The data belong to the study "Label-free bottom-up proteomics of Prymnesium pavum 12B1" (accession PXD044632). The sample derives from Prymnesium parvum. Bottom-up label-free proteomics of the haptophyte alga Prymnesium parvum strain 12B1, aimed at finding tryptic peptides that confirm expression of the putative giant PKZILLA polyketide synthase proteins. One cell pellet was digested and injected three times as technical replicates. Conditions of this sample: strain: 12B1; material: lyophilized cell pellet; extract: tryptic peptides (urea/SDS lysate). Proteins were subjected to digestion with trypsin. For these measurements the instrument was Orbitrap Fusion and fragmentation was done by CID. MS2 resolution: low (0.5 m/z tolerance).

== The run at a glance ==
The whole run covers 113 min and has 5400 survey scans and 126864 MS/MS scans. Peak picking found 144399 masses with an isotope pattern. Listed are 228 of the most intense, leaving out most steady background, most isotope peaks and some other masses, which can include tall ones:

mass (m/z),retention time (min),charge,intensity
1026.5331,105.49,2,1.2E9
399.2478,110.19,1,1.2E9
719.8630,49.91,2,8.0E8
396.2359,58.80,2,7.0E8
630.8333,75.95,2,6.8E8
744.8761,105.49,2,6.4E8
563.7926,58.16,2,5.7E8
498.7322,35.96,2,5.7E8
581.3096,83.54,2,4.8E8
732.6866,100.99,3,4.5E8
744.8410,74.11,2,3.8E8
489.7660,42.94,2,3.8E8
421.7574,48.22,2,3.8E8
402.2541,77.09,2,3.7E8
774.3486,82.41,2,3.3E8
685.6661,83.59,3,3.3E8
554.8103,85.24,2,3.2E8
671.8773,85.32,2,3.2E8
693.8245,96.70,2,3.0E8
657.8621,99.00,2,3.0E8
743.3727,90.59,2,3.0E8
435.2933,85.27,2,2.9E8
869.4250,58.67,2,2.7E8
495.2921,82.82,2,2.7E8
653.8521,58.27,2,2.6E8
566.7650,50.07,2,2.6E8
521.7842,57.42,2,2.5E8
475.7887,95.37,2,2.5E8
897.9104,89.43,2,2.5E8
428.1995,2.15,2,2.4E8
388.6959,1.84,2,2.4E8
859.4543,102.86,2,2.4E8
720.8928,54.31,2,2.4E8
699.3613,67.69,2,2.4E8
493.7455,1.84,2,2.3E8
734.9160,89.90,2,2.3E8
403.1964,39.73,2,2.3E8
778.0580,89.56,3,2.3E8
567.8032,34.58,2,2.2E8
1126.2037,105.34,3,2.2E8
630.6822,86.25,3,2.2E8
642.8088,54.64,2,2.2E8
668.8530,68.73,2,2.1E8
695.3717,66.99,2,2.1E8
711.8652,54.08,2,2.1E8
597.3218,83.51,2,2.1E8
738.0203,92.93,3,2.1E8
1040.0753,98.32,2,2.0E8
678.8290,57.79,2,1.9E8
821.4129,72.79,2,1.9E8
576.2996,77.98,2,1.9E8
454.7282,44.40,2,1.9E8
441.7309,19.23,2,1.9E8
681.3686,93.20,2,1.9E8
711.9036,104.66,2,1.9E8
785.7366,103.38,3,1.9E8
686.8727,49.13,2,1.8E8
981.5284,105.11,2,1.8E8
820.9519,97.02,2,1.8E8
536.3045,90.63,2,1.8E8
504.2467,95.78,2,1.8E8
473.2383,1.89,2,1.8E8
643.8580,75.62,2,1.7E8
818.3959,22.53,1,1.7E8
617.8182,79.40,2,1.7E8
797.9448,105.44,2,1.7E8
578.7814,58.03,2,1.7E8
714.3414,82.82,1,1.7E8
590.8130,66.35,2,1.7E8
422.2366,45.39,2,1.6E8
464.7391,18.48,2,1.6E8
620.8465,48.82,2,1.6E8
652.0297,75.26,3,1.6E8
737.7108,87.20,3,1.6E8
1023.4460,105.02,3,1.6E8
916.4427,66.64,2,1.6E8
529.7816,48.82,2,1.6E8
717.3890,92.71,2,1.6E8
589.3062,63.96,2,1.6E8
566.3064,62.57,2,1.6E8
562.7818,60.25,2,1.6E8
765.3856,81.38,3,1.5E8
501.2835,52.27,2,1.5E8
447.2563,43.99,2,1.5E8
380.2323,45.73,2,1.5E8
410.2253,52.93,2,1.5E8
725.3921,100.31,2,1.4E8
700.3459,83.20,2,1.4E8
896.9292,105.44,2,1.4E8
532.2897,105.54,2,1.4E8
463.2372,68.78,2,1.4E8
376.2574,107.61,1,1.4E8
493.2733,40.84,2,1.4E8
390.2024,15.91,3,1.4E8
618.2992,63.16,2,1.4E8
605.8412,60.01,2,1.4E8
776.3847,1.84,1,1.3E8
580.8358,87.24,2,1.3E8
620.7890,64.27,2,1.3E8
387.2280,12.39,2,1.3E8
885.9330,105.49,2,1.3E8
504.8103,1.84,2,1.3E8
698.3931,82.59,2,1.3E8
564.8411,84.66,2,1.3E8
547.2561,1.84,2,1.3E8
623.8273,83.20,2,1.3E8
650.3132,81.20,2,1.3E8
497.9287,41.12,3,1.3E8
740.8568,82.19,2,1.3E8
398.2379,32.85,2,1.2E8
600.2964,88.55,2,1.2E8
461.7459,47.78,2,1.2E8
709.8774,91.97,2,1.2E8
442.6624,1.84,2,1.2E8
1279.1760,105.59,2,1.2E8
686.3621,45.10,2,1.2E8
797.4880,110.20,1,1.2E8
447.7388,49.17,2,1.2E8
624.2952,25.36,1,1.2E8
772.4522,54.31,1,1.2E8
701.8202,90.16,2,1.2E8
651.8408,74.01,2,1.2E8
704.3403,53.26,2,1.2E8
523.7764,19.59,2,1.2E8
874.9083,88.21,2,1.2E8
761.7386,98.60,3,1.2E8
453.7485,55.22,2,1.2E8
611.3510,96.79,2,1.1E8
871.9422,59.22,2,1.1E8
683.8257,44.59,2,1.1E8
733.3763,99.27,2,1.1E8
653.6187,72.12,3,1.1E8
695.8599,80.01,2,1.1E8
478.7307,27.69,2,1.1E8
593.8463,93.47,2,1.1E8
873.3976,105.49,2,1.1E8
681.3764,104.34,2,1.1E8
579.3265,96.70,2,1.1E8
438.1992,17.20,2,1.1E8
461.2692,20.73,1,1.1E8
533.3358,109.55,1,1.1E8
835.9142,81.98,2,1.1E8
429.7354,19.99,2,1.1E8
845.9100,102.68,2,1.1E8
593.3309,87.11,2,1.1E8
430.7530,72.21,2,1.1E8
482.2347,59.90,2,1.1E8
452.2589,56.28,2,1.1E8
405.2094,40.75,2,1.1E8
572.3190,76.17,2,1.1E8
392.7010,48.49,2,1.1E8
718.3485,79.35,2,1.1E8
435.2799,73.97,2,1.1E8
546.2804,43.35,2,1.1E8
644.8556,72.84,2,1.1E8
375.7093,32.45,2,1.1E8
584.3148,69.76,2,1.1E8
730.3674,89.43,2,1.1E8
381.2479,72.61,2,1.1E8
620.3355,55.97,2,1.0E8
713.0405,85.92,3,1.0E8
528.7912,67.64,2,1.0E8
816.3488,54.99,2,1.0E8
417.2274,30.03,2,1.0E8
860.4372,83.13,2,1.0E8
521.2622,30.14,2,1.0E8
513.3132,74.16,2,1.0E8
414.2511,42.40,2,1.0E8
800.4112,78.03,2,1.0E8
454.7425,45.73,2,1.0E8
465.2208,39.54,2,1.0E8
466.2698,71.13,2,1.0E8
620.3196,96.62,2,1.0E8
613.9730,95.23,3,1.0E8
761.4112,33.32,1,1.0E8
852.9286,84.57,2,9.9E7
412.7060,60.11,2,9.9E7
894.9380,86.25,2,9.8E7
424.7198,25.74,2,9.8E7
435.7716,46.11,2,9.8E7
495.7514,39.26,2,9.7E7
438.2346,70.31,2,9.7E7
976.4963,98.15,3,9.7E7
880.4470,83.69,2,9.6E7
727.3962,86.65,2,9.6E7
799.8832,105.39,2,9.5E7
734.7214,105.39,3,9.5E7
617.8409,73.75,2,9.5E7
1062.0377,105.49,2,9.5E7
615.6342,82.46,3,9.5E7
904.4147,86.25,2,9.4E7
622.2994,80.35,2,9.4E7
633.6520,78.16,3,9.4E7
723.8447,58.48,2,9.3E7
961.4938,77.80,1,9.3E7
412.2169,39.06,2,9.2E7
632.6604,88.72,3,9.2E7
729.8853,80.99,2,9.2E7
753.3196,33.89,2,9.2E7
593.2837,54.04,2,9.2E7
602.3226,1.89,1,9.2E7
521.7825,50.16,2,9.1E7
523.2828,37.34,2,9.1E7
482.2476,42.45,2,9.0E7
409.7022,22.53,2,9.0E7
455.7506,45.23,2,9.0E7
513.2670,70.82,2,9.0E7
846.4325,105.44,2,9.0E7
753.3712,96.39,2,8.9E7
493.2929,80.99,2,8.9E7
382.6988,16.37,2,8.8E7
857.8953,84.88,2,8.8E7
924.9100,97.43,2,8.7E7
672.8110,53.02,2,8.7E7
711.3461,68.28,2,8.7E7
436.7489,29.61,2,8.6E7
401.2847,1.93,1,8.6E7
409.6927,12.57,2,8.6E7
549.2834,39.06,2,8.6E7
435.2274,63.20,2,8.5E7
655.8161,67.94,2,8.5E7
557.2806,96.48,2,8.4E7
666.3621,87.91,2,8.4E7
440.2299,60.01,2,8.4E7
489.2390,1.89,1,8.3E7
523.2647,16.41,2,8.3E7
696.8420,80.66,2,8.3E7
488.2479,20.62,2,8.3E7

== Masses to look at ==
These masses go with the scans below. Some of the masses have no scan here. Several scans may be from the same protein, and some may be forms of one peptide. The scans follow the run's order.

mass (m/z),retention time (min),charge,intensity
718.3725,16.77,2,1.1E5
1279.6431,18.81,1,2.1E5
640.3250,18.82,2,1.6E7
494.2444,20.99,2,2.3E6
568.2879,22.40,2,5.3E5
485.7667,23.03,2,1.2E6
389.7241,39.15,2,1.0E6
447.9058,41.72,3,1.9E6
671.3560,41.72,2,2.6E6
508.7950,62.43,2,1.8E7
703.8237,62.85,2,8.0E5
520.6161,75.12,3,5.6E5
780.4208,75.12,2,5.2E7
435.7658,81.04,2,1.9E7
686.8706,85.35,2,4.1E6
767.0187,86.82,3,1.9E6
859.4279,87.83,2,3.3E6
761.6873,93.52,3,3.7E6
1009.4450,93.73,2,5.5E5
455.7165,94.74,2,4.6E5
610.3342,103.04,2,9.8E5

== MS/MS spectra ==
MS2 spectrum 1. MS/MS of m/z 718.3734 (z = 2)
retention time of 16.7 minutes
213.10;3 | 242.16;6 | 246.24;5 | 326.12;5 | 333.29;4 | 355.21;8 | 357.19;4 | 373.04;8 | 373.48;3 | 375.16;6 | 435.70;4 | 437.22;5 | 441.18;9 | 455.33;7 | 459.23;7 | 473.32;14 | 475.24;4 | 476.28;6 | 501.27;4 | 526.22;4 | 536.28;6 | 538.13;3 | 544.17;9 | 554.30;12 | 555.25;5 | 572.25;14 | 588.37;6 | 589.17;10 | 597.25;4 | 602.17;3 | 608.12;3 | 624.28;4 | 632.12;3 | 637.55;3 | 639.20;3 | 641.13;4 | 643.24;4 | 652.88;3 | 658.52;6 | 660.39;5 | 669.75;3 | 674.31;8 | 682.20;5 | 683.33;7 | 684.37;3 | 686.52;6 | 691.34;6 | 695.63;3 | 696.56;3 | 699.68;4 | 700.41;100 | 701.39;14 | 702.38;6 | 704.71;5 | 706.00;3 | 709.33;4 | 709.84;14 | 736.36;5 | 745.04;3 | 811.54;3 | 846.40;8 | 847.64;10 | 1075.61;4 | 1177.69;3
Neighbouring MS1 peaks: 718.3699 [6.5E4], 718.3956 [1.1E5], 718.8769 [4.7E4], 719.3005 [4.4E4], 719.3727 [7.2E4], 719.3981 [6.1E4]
Proposed sequence: TSATTQSVANTAKR 85%
Peaks accounted for: 572.25: b6-H2O or y5-NH3; 589.17: y5; 847.64: b9; 846.40: y8; 242.16: b3-H2O; 660.39: y6; 1075.61: y10; 357.19: y3-NH3; 643.24: y6-NH3; 475.24: y4

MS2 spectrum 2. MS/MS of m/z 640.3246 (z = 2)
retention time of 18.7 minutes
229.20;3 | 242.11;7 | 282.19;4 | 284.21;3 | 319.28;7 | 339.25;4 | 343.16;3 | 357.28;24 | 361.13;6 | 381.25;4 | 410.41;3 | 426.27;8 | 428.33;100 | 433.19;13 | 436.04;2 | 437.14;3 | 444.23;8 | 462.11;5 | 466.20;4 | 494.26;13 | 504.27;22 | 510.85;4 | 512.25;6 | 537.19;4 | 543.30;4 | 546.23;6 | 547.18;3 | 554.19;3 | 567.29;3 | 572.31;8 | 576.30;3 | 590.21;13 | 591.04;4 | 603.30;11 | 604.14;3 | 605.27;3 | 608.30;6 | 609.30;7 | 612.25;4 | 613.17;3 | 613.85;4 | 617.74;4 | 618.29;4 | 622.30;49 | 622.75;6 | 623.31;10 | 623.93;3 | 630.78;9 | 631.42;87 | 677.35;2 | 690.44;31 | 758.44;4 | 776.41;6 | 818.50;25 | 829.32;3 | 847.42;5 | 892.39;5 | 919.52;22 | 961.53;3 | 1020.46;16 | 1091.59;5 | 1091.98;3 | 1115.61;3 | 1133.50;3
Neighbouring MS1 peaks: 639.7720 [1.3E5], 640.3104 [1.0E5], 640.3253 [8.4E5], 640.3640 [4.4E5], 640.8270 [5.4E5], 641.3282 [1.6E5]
Relative to scan 1, this peptide measures about 156.10 Da lighter. Recurring here: scan 1's b9. Moved by the same mass: that scan's y4 to 319.28 (y3 here), y5 to 433.19 (y4 here), y6 to 504.27 (y5 here), y8 to 690.44 (y7 here), y10 to 919.52 (y9 here).
Proposed sequence: TSATTQSVANTAK 99%
Peaks accounted for: 631.42: precursor-H2O++; 690.44: y7; 818.50: y8; 919.52: y9; 504.27: y5; 1020.46: y10; 433.19: y4; 590.21: b6; 603.30: y6; 572.31: b6-H2O; 444.23: b5-H2O; 242.11: b3-H2O; 319.28: y3; 361.13: b4; 546.23: y11++; 776.41: b8; 1091.59: y11; 847.42: b9; 758.44: b8-H2O; 591.04: b6 isotope; 510.85: y10++; 604.14: y6 isotope; 343.16: b4-H2O; 1115.61: b12-H2O; 961.53: b10; 1133.50: b12; 829.32: b9-H2O; 677.35: b7

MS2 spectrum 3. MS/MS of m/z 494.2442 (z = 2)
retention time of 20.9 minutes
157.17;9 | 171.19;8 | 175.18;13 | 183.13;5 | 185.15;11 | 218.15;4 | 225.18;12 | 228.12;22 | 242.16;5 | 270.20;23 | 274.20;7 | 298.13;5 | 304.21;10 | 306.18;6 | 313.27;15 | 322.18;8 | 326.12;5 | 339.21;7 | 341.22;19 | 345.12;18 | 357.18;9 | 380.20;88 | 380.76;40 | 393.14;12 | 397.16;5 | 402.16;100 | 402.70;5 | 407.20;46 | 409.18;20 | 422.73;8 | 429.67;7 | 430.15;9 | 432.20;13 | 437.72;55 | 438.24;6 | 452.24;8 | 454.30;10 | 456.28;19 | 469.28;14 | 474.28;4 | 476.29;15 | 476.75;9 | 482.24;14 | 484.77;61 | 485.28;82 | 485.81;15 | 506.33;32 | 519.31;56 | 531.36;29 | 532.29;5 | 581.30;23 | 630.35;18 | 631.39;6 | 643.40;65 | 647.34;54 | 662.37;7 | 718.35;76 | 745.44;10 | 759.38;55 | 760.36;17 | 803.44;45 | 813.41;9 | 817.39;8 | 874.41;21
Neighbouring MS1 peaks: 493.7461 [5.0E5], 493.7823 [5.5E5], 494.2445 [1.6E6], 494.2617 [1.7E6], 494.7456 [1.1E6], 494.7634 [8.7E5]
Proposed sequence: IAC(cam)HVTMR 99%
Peaks accounted for: 402.16: y6++; 485.28: precursor-H2O++; 643.40: y5; 437.72: y7++; 407.20: y3; 803.44: y6; 506.33: y4; 581.30: b5; 874.41: y7; 345.12: b3; 482.24: b4; 175.18: y1; 185.15: b2; 813.41: b7; 157.17: a2 or y1-H2O; 322.18: y5++; 306.18: y2

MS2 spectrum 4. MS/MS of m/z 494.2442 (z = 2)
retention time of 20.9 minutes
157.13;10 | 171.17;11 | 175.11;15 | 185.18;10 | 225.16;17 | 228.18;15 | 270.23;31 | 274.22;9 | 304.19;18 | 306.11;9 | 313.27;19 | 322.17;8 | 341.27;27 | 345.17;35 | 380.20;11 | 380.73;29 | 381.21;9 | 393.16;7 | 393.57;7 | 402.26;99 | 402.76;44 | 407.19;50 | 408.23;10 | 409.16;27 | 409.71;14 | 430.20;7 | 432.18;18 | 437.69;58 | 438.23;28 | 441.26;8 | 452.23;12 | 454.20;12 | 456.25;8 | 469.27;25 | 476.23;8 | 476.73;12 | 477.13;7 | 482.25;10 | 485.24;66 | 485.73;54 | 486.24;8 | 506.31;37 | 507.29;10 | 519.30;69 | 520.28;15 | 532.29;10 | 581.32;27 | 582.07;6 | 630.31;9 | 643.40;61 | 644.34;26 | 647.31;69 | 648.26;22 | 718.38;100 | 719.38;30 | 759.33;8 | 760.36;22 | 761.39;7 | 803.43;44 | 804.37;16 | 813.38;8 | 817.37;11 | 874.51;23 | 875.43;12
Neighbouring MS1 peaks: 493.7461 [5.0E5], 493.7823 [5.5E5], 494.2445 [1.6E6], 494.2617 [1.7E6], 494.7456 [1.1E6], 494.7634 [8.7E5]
Same precursor as scan 3 and at about the same time. The peaks in common include scan 3's y3, y4, y5, y5++, y6, y6++, y7 and y7++.
Proposed sequence: IAC(cam)HVTMR 99%
Peaks accounted for: 402.26: y6++; 485.24: precursor-H2O++; 643.40: y5; 437.69: y7++; 407.19: y3; 803.43: y6; 506.31: y4; 345.17: b3; 581.32: b5; 644.34: y5 isotope; 874.51: y7; 804.37: y6 isotope; 175.11: y1; 454.20: a4; 875.43: y7 isotope; 482.25: b4; 157.13: a2 or y1-H2O; 507.29: y4 isotope; 408.23: y3 isotope; 185.18: b2; 306.11: y2; 322.17: y5++; 813.38: b7; 393.16: y6-H2O++

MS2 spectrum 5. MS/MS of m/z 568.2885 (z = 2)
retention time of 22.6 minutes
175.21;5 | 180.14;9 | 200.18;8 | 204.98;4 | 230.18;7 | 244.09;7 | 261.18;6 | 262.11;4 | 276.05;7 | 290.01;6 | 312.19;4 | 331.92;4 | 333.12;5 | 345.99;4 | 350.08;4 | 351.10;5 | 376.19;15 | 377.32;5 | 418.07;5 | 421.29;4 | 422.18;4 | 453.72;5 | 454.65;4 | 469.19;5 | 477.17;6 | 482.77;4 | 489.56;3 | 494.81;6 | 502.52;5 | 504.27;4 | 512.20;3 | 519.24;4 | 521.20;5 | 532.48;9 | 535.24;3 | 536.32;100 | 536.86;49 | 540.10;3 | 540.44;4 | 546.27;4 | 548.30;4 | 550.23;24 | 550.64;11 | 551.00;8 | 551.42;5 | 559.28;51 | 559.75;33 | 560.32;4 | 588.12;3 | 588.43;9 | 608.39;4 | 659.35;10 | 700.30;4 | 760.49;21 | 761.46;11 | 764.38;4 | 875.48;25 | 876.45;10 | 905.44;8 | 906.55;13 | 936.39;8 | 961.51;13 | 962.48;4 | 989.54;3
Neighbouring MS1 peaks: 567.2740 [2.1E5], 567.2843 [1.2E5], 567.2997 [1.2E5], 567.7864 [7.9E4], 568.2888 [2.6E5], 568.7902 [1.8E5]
Proposed sequence: LM(ox)DTAGLKDR 99%
Peaks accounted for: 559.28: precursor-H2O++; 875.48: y8; 760.49: y7; 376.19: b3; 961.51: b9; 761.46: y7 isotope; 659.35: y6; 876.45: y8 isotope; 588.43: y5; 261.18: b2; 477.17: b4; 175.21: y1; 377.32: b3 isotope; 548.30: b5; 700.30: b7-H2O; 962.48: b9 isotope

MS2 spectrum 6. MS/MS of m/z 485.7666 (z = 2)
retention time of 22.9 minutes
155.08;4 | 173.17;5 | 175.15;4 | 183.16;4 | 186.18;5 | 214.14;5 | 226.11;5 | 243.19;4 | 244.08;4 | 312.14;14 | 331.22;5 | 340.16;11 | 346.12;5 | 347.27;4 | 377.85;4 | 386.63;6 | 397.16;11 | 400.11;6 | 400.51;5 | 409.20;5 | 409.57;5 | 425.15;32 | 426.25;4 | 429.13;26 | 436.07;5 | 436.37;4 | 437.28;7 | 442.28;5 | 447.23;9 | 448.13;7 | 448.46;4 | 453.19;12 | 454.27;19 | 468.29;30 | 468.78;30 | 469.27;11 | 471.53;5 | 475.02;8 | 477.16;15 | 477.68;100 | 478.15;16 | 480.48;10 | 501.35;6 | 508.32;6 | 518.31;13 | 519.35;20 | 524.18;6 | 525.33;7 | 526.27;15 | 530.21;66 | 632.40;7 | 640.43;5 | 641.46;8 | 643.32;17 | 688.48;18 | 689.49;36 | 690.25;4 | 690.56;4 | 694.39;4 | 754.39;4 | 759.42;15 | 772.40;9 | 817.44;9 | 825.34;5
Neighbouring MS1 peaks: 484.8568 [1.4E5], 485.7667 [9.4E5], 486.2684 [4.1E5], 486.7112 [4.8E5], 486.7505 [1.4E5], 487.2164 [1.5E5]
Proposed sequence: GPQGLATGAAK 90%
Peaks accounted for: 477.68: precursor-NH3++; 688.48: y8; 312.14: a4; 518.31: y6; 453.19: b5; 340.16: b4; 447.23: y5; 501.35: y6-NH3; 346.12: y4; 155.08: b2

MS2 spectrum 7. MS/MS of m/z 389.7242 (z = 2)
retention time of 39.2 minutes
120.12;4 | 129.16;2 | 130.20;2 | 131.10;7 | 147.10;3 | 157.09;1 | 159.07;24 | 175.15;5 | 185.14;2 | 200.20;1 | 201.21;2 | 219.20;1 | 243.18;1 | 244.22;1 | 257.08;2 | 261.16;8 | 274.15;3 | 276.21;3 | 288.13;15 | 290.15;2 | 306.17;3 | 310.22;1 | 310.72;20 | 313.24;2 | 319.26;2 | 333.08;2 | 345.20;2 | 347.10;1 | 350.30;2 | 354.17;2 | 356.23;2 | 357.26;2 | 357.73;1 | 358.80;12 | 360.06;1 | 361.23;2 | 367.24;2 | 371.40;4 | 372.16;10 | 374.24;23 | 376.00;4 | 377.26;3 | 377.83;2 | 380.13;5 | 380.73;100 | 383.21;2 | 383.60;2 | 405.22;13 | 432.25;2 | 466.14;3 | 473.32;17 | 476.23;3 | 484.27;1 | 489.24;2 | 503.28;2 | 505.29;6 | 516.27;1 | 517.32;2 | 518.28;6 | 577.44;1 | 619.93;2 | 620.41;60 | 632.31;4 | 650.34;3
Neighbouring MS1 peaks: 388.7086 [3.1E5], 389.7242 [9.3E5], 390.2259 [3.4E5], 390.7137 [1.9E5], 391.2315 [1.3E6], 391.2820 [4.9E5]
Proposed sequence: GTFVINK 99%
Peaks accounted for: 380.73: precursor-H2O++; 620.41: y5; 159.07: b2; 374.24: y3; 310.72: y5++; 473.32: y4; 288.13: b3-H2O; 405.22: b4; 261.16: y2; 131.10: a2; 518.28: b5; 120.12: imm. F; 632.31: b6; 377.26: a4; 147.10: y1; 306.17: b3; 357.26: y3-NH3; 361.23: y6++

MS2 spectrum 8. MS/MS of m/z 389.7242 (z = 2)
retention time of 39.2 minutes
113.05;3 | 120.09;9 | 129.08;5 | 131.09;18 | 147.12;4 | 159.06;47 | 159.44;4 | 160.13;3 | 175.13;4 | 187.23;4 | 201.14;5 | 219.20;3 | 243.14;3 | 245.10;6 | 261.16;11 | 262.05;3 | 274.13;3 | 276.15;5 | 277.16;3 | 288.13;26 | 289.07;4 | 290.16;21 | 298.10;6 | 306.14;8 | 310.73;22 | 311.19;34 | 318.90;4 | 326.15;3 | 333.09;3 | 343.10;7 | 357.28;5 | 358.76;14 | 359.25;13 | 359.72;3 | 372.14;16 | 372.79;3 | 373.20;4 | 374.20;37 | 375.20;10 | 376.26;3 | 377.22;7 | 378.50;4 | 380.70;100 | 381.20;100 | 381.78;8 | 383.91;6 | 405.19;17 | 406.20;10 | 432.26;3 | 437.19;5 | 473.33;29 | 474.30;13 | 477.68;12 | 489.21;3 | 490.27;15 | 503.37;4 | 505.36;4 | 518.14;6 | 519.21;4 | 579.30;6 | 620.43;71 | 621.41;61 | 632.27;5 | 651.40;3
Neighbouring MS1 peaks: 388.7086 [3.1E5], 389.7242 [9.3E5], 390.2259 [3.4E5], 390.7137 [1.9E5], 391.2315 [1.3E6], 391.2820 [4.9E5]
The same precursor as scan 7 and at about the same time. Recurring here: scan 7's b4, b6, y1, y2, y3, y4, y5 and y5++.
Proposed sequence: GTFVINK 99%
Peaks accounted for: 380.70: precursor-H2O++; 620.43: y5; 159.06: b2; 374.20: y3; 473.33: y4; 288.13: b3-H2O; 310.73: y5++; 131.09: a2; 405.19: b4; 490.27: a5; 474.30: y4 isotope; 261.16: y2; 375.20: y3 isotope; 120.09: imm. F; 306.14: b3; 377.22: a4; 632.27: b6; 129.08: y1-H2O; 147.12: y1; 243.14: y2-H2O

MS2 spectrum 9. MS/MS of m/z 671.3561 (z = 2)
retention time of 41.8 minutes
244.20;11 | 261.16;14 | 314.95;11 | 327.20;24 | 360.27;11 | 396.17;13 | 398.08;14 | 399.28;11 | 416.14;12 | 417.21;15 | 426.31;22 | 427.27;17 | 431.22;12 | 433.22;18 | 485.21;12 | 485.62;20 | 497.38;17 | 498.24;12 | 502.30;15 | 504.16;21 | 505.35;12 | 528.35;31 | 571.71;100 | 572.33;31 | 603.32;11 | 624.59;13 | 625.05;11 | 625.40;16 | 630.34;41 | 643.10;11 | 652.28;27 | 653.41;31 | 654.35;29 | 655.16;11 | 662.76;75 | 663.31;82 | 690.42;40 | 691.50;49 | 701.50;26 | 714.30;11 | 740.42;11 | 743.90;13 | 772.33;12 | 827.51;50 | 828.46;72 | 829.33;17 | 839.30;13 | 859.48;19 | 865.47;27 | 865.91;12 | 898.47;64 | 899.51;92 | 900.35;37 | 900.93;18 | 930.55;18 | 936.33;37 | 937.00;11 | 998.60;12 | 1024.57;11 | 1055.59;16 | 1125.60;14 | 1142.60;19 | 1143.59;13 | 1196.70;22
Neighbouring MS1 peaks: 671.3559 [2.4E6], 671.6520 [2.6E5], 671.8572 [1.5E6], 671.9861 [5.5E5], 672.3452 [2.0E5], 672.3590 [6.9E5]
Proposed sequence: SISGVAHSVANTAK 99%
Peaks accounted for: 571.71: y12++; 663.31: precursor-NH3++; 662.76: precursor-H2O++; 898.47: y9; 827.51: y8; 690.42: y7; 652.28: b7; 327.20: b4-H2O; 426.31: b5-H2O; 504.16: y5; 433.22: y4; 497.38: b6-H2O; 416.14: y4-NH3 or a5; 603.32: y6

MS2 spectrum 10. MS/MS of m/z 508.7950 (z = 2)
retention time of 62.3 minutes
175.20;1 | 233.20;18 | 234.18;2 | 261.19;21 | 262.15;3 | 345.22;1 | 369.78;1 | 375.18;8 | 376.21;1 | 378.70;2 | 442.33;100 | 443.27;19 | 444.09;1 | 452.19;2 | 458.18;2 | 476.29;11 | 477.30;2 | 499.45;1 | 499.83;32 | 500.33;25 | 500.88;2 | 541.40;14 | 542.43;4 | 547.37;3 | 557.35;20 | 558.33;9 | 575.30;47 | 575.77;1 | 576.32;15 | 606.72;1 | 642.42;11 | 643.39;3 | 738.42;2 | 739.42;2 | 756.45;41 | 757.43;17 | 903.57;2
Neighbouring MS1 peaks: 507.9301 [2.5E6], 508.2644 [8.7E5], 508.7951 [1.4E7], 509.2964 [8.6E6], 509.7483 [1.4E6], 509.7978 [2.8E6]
Proposed sequence: IFNTVPAVR 99%
Peaks accounted for: 442.33: y4; 575.30: b5; 756.45: y7; 499.83: precursor-H2O++; 261.19: b2; 557.35: b5-H2O; 443.27: y4 isotope; 233.20: a2; 757.43: y7 isotope; 541.40: y5; 476.29: b4; 642.42: y6; 375.18: b3; 542.43: y5 isotope; 547.37: a5; 643.39: y6 isotope; 452.19: y8++; 739.42: y7-NH3; 477.30: b4 isotope; 738.42: y7-H2O; 376.21: b3 isotope; 345.22: y3

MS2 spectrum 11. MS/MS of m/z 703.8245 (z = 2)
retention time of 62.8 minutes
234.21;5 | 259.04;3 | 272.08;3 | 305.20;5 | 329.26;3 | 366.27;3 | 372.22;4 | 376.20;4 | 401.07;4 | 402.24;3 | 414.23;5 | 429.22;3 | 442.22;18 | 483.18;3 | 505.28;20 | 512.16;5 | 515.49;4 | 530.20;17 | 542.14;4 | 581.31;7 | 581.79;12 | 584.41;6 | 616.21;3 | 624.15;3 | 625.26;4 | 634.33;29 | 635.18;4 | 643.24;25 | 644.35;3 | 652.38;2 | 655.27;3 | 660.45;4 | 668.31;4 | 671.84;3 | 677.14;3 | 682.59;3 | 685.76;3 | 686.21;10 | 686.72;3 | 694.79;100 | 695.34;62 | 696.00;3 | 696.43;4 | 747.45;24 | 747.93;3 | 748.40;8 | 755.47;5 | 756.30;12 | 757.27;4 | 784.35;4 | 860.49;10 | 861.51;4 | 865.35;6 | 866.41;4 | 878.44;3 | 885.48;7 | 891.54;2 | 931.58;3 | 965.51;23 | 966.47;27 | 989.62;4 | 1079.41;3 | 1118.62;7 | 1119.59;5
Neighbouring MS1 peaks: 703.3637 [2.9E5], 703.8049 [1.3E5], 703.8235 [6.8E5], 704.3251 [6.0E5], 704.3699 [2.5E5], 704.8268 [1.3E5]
Proposed sequence: QC(cam)EELLEEAASK 99%
Peaks accounted for: 694.79: precursor-H2O++; 634.33: y6; 643.24: b5-NH3; 747.45: y7; 505.28: y5; 530.20: b4-NH3; 756.30: b6-NH3; 860.49: y8; 885.48: b7-NH3; 1118.62: y10; 234.21: y2; 1119.59: y10 isotope; 305.20: y3; 401.07: b3-NH3; 757.27: b6-NH3 isotope; 861.51: y8 isotope; 635.18: y6 isotope; 989.62: y9; 376.20: y4; 644.35: b5-NH3 isotope; 272.08: b2-NH3

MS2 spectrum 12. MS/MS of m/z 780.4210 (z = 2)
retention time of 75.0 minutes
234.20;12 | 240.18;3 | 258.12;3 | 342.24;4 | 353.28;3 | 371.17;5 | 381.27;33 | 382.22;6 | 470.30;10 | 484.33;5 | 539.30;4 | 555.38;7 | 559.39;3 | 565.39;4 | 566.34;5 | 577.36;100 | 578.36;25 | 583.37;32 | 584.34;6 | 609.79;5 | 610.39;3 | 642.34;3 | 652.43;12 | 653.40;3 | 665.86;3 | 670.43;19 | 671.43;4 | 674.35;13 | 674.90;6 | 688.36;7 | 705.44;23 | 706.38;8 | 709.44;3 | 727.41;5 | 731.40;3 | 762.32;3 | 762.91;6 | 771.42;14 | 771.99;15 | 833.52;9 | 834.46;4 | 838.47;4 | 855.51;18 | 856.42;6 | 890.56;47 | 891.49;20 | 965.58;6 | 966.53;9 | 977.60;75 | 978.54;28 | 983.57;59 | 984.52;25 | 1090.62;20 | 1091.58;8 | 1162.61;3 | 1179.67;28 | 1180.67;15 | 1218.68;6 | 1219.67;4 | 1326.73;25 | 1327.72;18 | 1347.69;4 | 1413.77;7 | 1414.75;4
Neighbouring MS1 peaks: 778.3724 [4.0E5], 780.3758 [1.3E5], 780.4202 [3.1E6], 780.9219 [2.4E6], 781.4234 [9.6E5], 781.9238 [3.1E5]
Proposed sequence: VLEQLSGQQPVFSK 99%
Peaks accounted for: 577.36: y5; 977.60: y9; 983.57: b9; 890.56: y8; 381.27: y3; 583.37: b5; 1179.67: b11; 978.54: y9 isotope; 578.36: y5 isotope; 1326.73: b12; 984.52: b9 isotope; 705.44: y6; 891.49: y8 isotope; 1090.62: y10; 670.43: b6; 1327.72: b12 isotope; 855.51: b8; 1180.67: b11 isotope; 771.42: precursor-H2O++; 674.35: y12++; 652.43: b6-H2O; 234.20: y2; 470.30: b4; 833.52: y7; 966.53: b9-NH3; 706.38: y6 isotope; 1091.58: y10 isotope; 688.36: y6-NH3; 555.38: a5; 1413.77: b13; 1218.68: y11; 584.34: b5 isotope; 382.22: y3 isotope; 965.58: b9-H2O; 856.42: b8 isotope; 566.34: b5-NH3; 727.41: b7; 609.79: y11++; 1347.69: y12; 1219.67: y11 isotope; 342.24: b3; 1414.75: b13 isotope; 834.46: y7 isotope; 565.39: b5-H2O; 838.47: b8-NH3; 671.43: b6 isotope; 1162.61: b11-NH3; 709.44: b7-H2O; 642.34: a6; 559.39: y5-H2O

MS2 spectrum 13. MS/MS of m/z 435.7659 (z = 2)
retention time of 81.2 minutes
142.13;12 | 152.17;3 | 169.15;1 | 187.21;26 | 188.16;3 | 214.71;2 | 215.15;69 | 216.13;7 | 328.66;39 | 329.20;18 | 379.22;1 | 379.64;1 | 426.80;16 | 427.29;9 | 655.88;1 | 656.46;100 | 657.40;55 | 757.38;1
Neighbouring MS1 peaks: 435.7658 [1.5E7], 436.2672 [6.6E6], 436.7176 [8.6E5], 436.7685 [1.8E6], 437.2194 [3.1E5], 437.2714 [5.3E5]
Proposed sequence: ITPADLLK 90%
Peaks accounted for: 656.46: y6; 215.15: b2; 657.40: y6 isotope; 328.66: y6++; 187.21: a2; 426.80: precursor-H2O++

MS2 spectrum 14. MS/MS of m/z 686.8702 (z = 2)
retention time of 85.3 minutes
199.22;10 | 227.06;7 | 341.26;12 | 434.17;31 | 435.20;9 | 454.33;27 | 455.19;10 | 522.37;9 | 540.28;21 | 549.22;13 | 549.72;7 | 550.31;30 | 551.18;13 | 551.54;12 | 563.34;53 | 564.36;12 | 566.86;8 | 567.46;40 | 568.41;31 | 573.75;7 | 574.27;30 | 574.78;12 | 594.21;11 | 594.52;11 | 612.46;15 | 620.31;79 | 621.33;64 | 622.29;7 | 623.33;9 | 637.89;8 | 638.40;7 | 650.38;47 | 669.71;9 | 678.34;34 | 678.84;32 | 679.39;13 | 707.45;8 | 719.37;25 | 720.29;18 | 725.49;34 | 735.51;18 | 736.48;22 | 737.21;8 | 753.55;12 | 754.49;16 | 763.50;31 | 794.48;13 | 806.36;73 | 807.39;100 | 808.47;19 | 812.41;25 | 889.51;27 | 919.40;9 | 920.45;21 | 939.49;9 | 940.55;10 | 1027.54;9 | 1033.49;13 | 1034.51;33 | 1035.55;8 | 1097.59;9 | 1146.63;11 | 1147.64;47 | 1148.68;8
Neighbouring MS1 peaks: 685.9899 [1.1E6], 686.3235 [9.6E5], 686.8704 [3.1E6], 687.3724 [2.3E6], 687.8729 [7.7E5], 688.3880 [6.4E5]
Proposed sequence: LILNISVGESGDR 99%
Peaks accounted for: 620.31: y6; 806.36: y8; 563.34: y5; 567.46: b5; 678.34: precursor-H2O++; 434.17: y4; 550.31: b5-NH3; 574.27: y11++; 454.33: b4; 719.37: y7; 736.48: b7-NH3; 735.51: b7-H2O; 1033.49: y10; 551.18: b5-NH3 isotope; 753.55: b7; 564.36: y5 isotope; 1146.63: y11; 199.22: a2; 455.19: b4 isotope; 919.40: y9; 435.20: y4 isotope; 939.49: b9; 227.06: b2

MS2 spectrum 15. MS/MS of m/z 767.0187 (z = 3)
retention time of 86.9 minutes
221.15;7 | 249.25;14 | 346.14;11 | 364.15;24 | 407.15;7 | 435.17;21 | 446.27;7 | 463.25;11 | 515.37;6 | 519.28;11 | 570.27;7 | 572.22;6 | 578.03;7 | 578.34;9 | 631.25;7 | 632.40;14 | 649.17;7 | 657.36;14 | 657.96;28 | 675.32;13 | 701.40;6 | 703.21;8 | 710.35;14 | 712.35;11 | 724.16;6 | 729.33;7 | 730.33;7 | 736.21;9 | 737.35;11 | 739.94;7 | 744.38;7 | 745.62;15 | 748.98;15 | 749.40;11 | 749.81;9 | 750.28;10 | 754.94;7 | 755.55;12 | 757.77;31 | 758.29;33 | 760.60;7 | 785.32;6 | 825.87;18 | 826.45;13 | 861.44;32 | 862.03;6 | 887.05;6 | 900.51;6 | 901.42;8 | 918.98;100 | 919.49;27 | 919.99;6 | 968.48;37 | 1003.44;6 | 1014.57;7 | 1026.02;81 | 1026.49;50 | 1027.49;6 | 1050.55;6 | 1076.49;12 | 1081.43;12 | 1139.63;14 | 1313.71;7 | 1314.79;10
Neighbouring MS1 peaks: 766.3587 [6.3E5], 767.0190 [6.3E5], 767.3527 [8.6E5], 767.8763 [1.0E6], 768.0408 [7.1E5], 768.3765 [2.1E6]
Proposed sequence: FTDVDALNTYVTGHNDELM(ox)K 90%
Peaks accounted for: 918.98: y16++; 1026.02: y18++; 968.48: y17++; 861.44: y15++; 364.15: b3; 435.17: a4; 825.87: y14++; 249.25: b2; 1076.49: y19++; 346.14: b3-H2O; 463.25: b4; 712.35: y12++; 519.28: y4-NH3; 578.34: b5; 649.17: b6; 744.38: b7-H2O; 631.25: b6-H2O; 407.15: y3; 221.15: a2; 1003.44: b18++

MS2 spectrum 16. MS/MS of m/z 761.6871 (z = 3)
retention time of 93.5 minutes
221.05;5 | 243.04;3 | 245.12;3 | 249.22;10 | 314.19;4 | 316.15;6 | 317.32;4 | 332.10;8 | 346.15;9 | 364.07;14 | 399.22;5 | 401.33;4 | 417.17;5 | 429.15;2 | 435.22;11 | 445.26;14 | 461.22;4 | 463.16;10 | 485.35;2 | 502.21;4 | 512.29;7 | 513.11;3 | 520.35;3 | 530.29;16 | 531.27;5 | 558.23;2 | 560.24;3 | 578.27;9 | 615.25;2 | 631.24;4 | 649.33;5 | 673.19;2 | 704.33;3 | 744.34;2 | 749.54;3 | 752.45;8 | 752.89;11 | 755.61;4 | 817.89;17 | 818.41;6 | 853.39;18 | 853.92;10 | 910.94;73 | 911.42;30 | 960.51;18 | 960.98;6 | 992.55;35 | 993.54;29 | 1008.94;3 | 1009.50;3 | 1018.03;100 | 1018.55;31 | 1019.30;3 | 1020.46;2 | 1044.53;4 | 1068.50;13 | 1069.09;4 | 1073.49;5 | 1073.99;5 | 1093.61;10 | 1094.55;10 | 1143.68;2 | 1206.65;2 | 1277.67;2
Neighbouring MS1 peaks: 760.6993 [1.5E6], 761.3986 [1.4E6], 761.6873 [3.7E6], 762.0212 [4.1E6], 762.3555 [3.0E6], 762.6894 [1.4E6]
Compared with scan 15, this peptide measures about 15.99 Da lighter. Shared peaks include scan 15's b2, b3, b4, b5 and b6. Moved by the same mass, divided by the ion's charge: that scan's y12++ to 704.33, y14++ to 817.89, y15++ to 853.39, y16++ to 910.94, y18++ to 1018.03.
Proposed sequence: FTDVDALNTYVTGHNDELMK 99%
Peaks accounted for: 1018.03: y18++; 910.94: y16++; 960.51: y17++ or b9-NH3; 853.39: y15++; 817.89: y14++; 364.07: b3; 445.26: b4-H2O; 1068.50: y19++; 435.22: a4; 249.22: b2; 463.16: b4; 346.15: b3-H2O; 578.27: b5; 221.05: a2; 649.33: b6; 631.24: b6-H2O; 1044.53: y9; 520.35: y4; 704.33: y12++; 560.24: b5-H2O; 744.34: b7-H2O; 1143.68: y10

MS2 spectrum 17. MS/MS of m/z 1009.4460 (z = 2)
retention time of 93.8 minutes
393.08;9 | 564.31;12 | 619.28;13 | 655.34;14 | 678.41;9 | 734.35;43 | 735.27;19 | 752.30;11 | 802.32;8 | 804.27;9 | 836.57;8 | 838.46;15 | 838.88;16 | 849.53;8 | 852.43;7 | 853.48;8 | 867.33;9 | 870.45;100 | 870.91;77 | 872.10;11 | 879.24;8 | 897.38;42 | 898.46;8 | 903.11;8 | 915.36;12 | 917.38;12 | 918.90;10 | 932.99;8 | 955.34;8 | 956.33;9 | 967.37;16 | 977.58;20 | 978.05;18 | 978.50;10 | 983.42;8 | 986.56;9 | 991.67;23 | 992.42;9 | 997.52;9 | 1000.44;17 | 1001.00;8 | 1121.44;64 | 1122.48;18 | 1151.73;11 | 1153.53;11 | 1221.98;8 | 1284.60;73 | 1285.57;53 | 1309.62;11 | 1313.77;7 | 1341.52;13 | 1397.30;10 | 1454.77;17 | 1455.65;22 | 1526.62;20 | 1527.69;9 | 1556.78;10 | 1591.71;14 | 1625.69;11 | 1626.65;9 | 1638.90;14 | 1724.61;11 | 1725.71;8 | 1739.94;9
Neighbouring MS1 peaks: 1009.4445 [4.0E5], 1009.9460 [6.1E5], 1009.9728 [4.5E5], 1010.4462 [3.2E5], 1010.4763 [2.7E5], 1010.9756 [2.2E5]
Proposed sequence: YDPSTGIYGM(ox)DFYVVM(ox)K 99%
Peaks accounted for: 870.45: y15++; 1284.60: y10; 1121.44: y9; 1285.57: y10 isotope; 734.35: b7; 897.38: b8; 1526.62: b13; 735.27: b7 isotope; 1122.48: y9 isotope; 1454.77: y12; 1000.44: precursor-H2O++; 655.34: y5; 917.38: y7; 564.31: b5; 1724.61: b15; 1625.69: b14; 393.08: y3; 1739.94: y15; 1527.69: b13 isotope; 1626.65: b14 isotope; 1725.71: b15 isotope; 802.32: y6; 898.46: b8 isotope; 879.24: b8-H2O

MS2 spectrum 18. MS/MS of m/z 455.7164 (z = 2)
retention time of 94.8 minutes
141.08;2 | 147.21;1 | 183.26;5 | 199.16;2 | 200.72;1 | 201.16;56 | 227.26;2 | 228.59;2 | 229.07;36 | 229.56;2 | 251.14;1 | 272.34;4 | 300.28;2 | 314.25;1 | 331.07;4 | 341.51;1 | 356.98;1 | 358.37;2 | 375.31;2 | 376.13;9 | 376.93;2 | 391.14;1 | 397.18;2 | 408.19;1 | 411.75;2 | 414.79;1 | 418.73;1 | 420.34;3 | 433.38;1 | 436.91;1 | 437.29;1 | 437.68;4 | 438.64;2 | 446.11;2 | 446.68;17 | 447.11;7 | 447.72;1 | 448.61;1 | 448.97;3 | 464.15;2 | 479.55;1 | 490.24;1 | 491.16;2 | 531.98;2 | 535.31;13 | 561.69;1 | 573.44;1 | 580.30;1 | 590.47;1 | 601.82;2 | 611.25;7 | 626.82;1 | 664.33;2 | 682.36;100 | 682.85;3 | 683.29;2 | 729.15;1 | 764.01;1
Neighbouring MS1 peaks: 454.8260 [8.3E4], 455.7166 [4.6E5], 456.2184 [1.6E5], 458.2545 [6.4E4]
Proposed sequence: DLFDSWK 40%
Peaks accounted for: 682.36: y5; 201.16: a2; 229.07: b2; 446.68: precursor-H2O++; 535.31: y4; 376.13: b3; 420.34: y3; 376.93: b3 isotope

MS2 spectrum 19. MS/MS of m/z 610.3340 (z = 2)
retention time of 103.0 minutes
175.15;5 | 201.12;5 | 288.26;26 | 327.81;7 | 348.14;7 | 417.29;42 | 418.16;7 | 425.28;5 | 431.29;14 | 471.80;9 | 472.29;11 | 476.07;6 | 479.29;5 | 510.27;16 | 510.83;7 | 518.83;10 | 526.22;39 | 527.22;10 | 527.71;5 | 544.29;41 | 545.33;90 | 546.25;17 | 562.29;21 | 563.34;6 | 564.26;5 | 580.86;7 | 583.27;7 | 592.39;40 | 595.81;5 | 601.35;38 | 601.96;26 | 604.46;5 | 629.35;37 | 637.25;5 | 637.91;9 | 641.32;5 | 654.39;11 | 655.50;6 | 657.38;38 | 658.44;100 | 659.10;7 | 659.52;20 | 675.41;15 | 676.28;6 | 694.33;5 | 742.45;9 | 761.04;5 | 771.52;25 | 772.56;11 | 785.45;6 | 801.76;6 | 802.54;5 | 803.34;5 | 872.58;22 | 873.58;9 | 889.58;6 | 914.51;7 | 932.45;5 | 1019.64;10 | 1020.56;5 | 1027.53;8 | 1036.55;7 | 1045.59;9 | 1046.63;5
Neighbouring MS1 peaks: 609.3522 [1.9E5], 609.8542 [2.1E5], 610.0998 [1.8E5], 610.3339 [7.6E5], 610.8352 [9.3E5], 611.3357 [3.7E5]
Proposed sequence: EAFTLLQELR 99%
Peaks accounted for: 658.44: y5; 545.33: y4; 417.29: y3; 544.29: b5-H2O; 657.38: b6-H2O; 601.35: precursor-H2O++; 288.26: y2; 771.52: y6; 872.58: y7; 562.29: b5; 546.25: y4 isotope; 510.27: y8++; 675.41: b6; 431.29: b4-H2O; 772.56: y6 isotope; 1019.64: y8; 1045.59: b9; 873.58: y7 isotope; 1027.53: b9-H2O; 418.16: y3 isotope; 348.14: b3; 914.51: b8-H2O; 676.28: b6 isotope; 563.34: b5 isotope; 785.45: b7-H2O; 175.15: y1; 201.12: b2; 1020.56: y8 isotope; 1046.63: b9 isotope; 641.32: y5-NH3; 932.45: b8

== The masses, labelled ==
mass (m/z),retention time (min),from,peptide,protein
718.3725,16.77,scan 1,TSATTQSVANTAKR,Sugar phosphate transporter domain-containing protein (A0AB34II93)
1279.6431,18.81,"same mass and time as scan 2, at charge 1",TSATTQSVANTAK,Sugar phosphate transporter domain-containing protein (A0AB34II93)
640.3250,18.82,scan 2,TSATTQSVANTAK,Sugar phosphate transporter domain-containing protein (A0AB34II93)
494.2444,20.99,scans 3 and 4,IAC(cam)HVTMR,"50S ribosomal protein L5, chloroplastic (A0AB34J736)"
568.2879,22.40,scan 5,LM(ox)DTAGLKDR,Sugar phosphate transporter domain-containing protein (A0AB34II93)
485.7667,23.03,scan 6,GPQGLATGAAK,Signal recognition particle subunit SRP72 (A0AB34K233)
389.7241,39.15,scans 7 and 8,GTFVINK,ferroxidase (A0AB34INZ2)
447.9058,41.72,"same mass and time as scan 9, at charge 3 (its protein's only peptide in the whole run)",SISGVAHSVANTAK,Sugar phosphate transporter domain-containing protein (A0AB34IYN1) (rests on one peptide)
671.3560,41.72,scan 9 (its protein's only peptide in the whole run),SISGVAHSVANTAK,Sugar phosphate transporter domain-containing protein (A0AB34IYN1) (rests on one peptide)
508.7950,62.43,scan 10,IFNTVPAVR,Sugar phosphate transporter domain-containing protein (A0AB34II93)
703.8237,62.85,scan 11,QC(cam)EELLEEAASK,Signal recognition particle subunit SRP72 (A0AB34K233)
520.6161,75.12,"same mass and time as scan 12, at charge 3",VLEQLSGQQPVFSK,"50S ribosomal protein L5, chloroplastic (A0AB34J736)"
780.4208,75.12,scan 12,VLEQLSGQQPVFSK,"50S ribosomal protein L5, chloroplastic (A0AB34J736)"
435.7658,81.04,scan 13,ITPADLLK,Sugar phosphate transporter domain-containing protein (A0AB34II93)
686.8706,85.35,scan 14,LILNISVGESGDR,"50S ribosomal protein L5, chloroplastic (A0AB34J736)"
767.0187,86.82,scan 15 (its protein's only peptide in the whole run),FTDVDALNTYVTGHNDELM(ox)K,Stress-response A/B barrel domain-containing protein (A0AB34J823) (rests on one peptide)
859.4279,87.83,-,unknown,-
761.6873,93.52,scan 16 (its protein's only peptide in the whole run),FTDVDALNTYVTGHNDELMK,Stress-response A/B barrel domain-containing protein (A0AB34J823) (rests on one peptide)
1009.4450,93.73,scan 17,YDPSTGIYGM(ox)DFYVVM(ox)K,"50S ribosomal protein L5, chloroplastic (A0AB34J736)"
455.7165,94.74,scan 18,DLFDSWK (only a guess),"Signal recognition particle subunit SRP72 (A0AB34K233), if the peptide is right"
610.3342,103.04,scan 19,EAFTLLQELR,Signal recognition particle subunit SRP72 (A0AB34K233)

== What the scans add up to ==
- Scans 1, 2, 5, 10 and 13: 5 peptides of Sugar phosphate transporter domain-containing protein (AB1Y20_012577, A0AB34II93). These scans cover residues 129-136, 236-245, 282-290 and 314-327 of its 364 residues.
- Scans 3, 4, 12, 14 and 17: 4 peptides of 50S ribosomal protein L5, chloroplastic (AB1Y20_003633, A0AB34J736). These scans cover residues 48-60, 67-80, 96-103 and 147-163 of its 205 residues.
- Scans 6, 11 and 19: 3 peptides of Signal recognition particle subunit SRP72 (AB1Y20_009871, A0AB34K233). These scans cover residues 89-98, 351-362 and 591-601 of its 656 residues. Scan 18 may belong here too.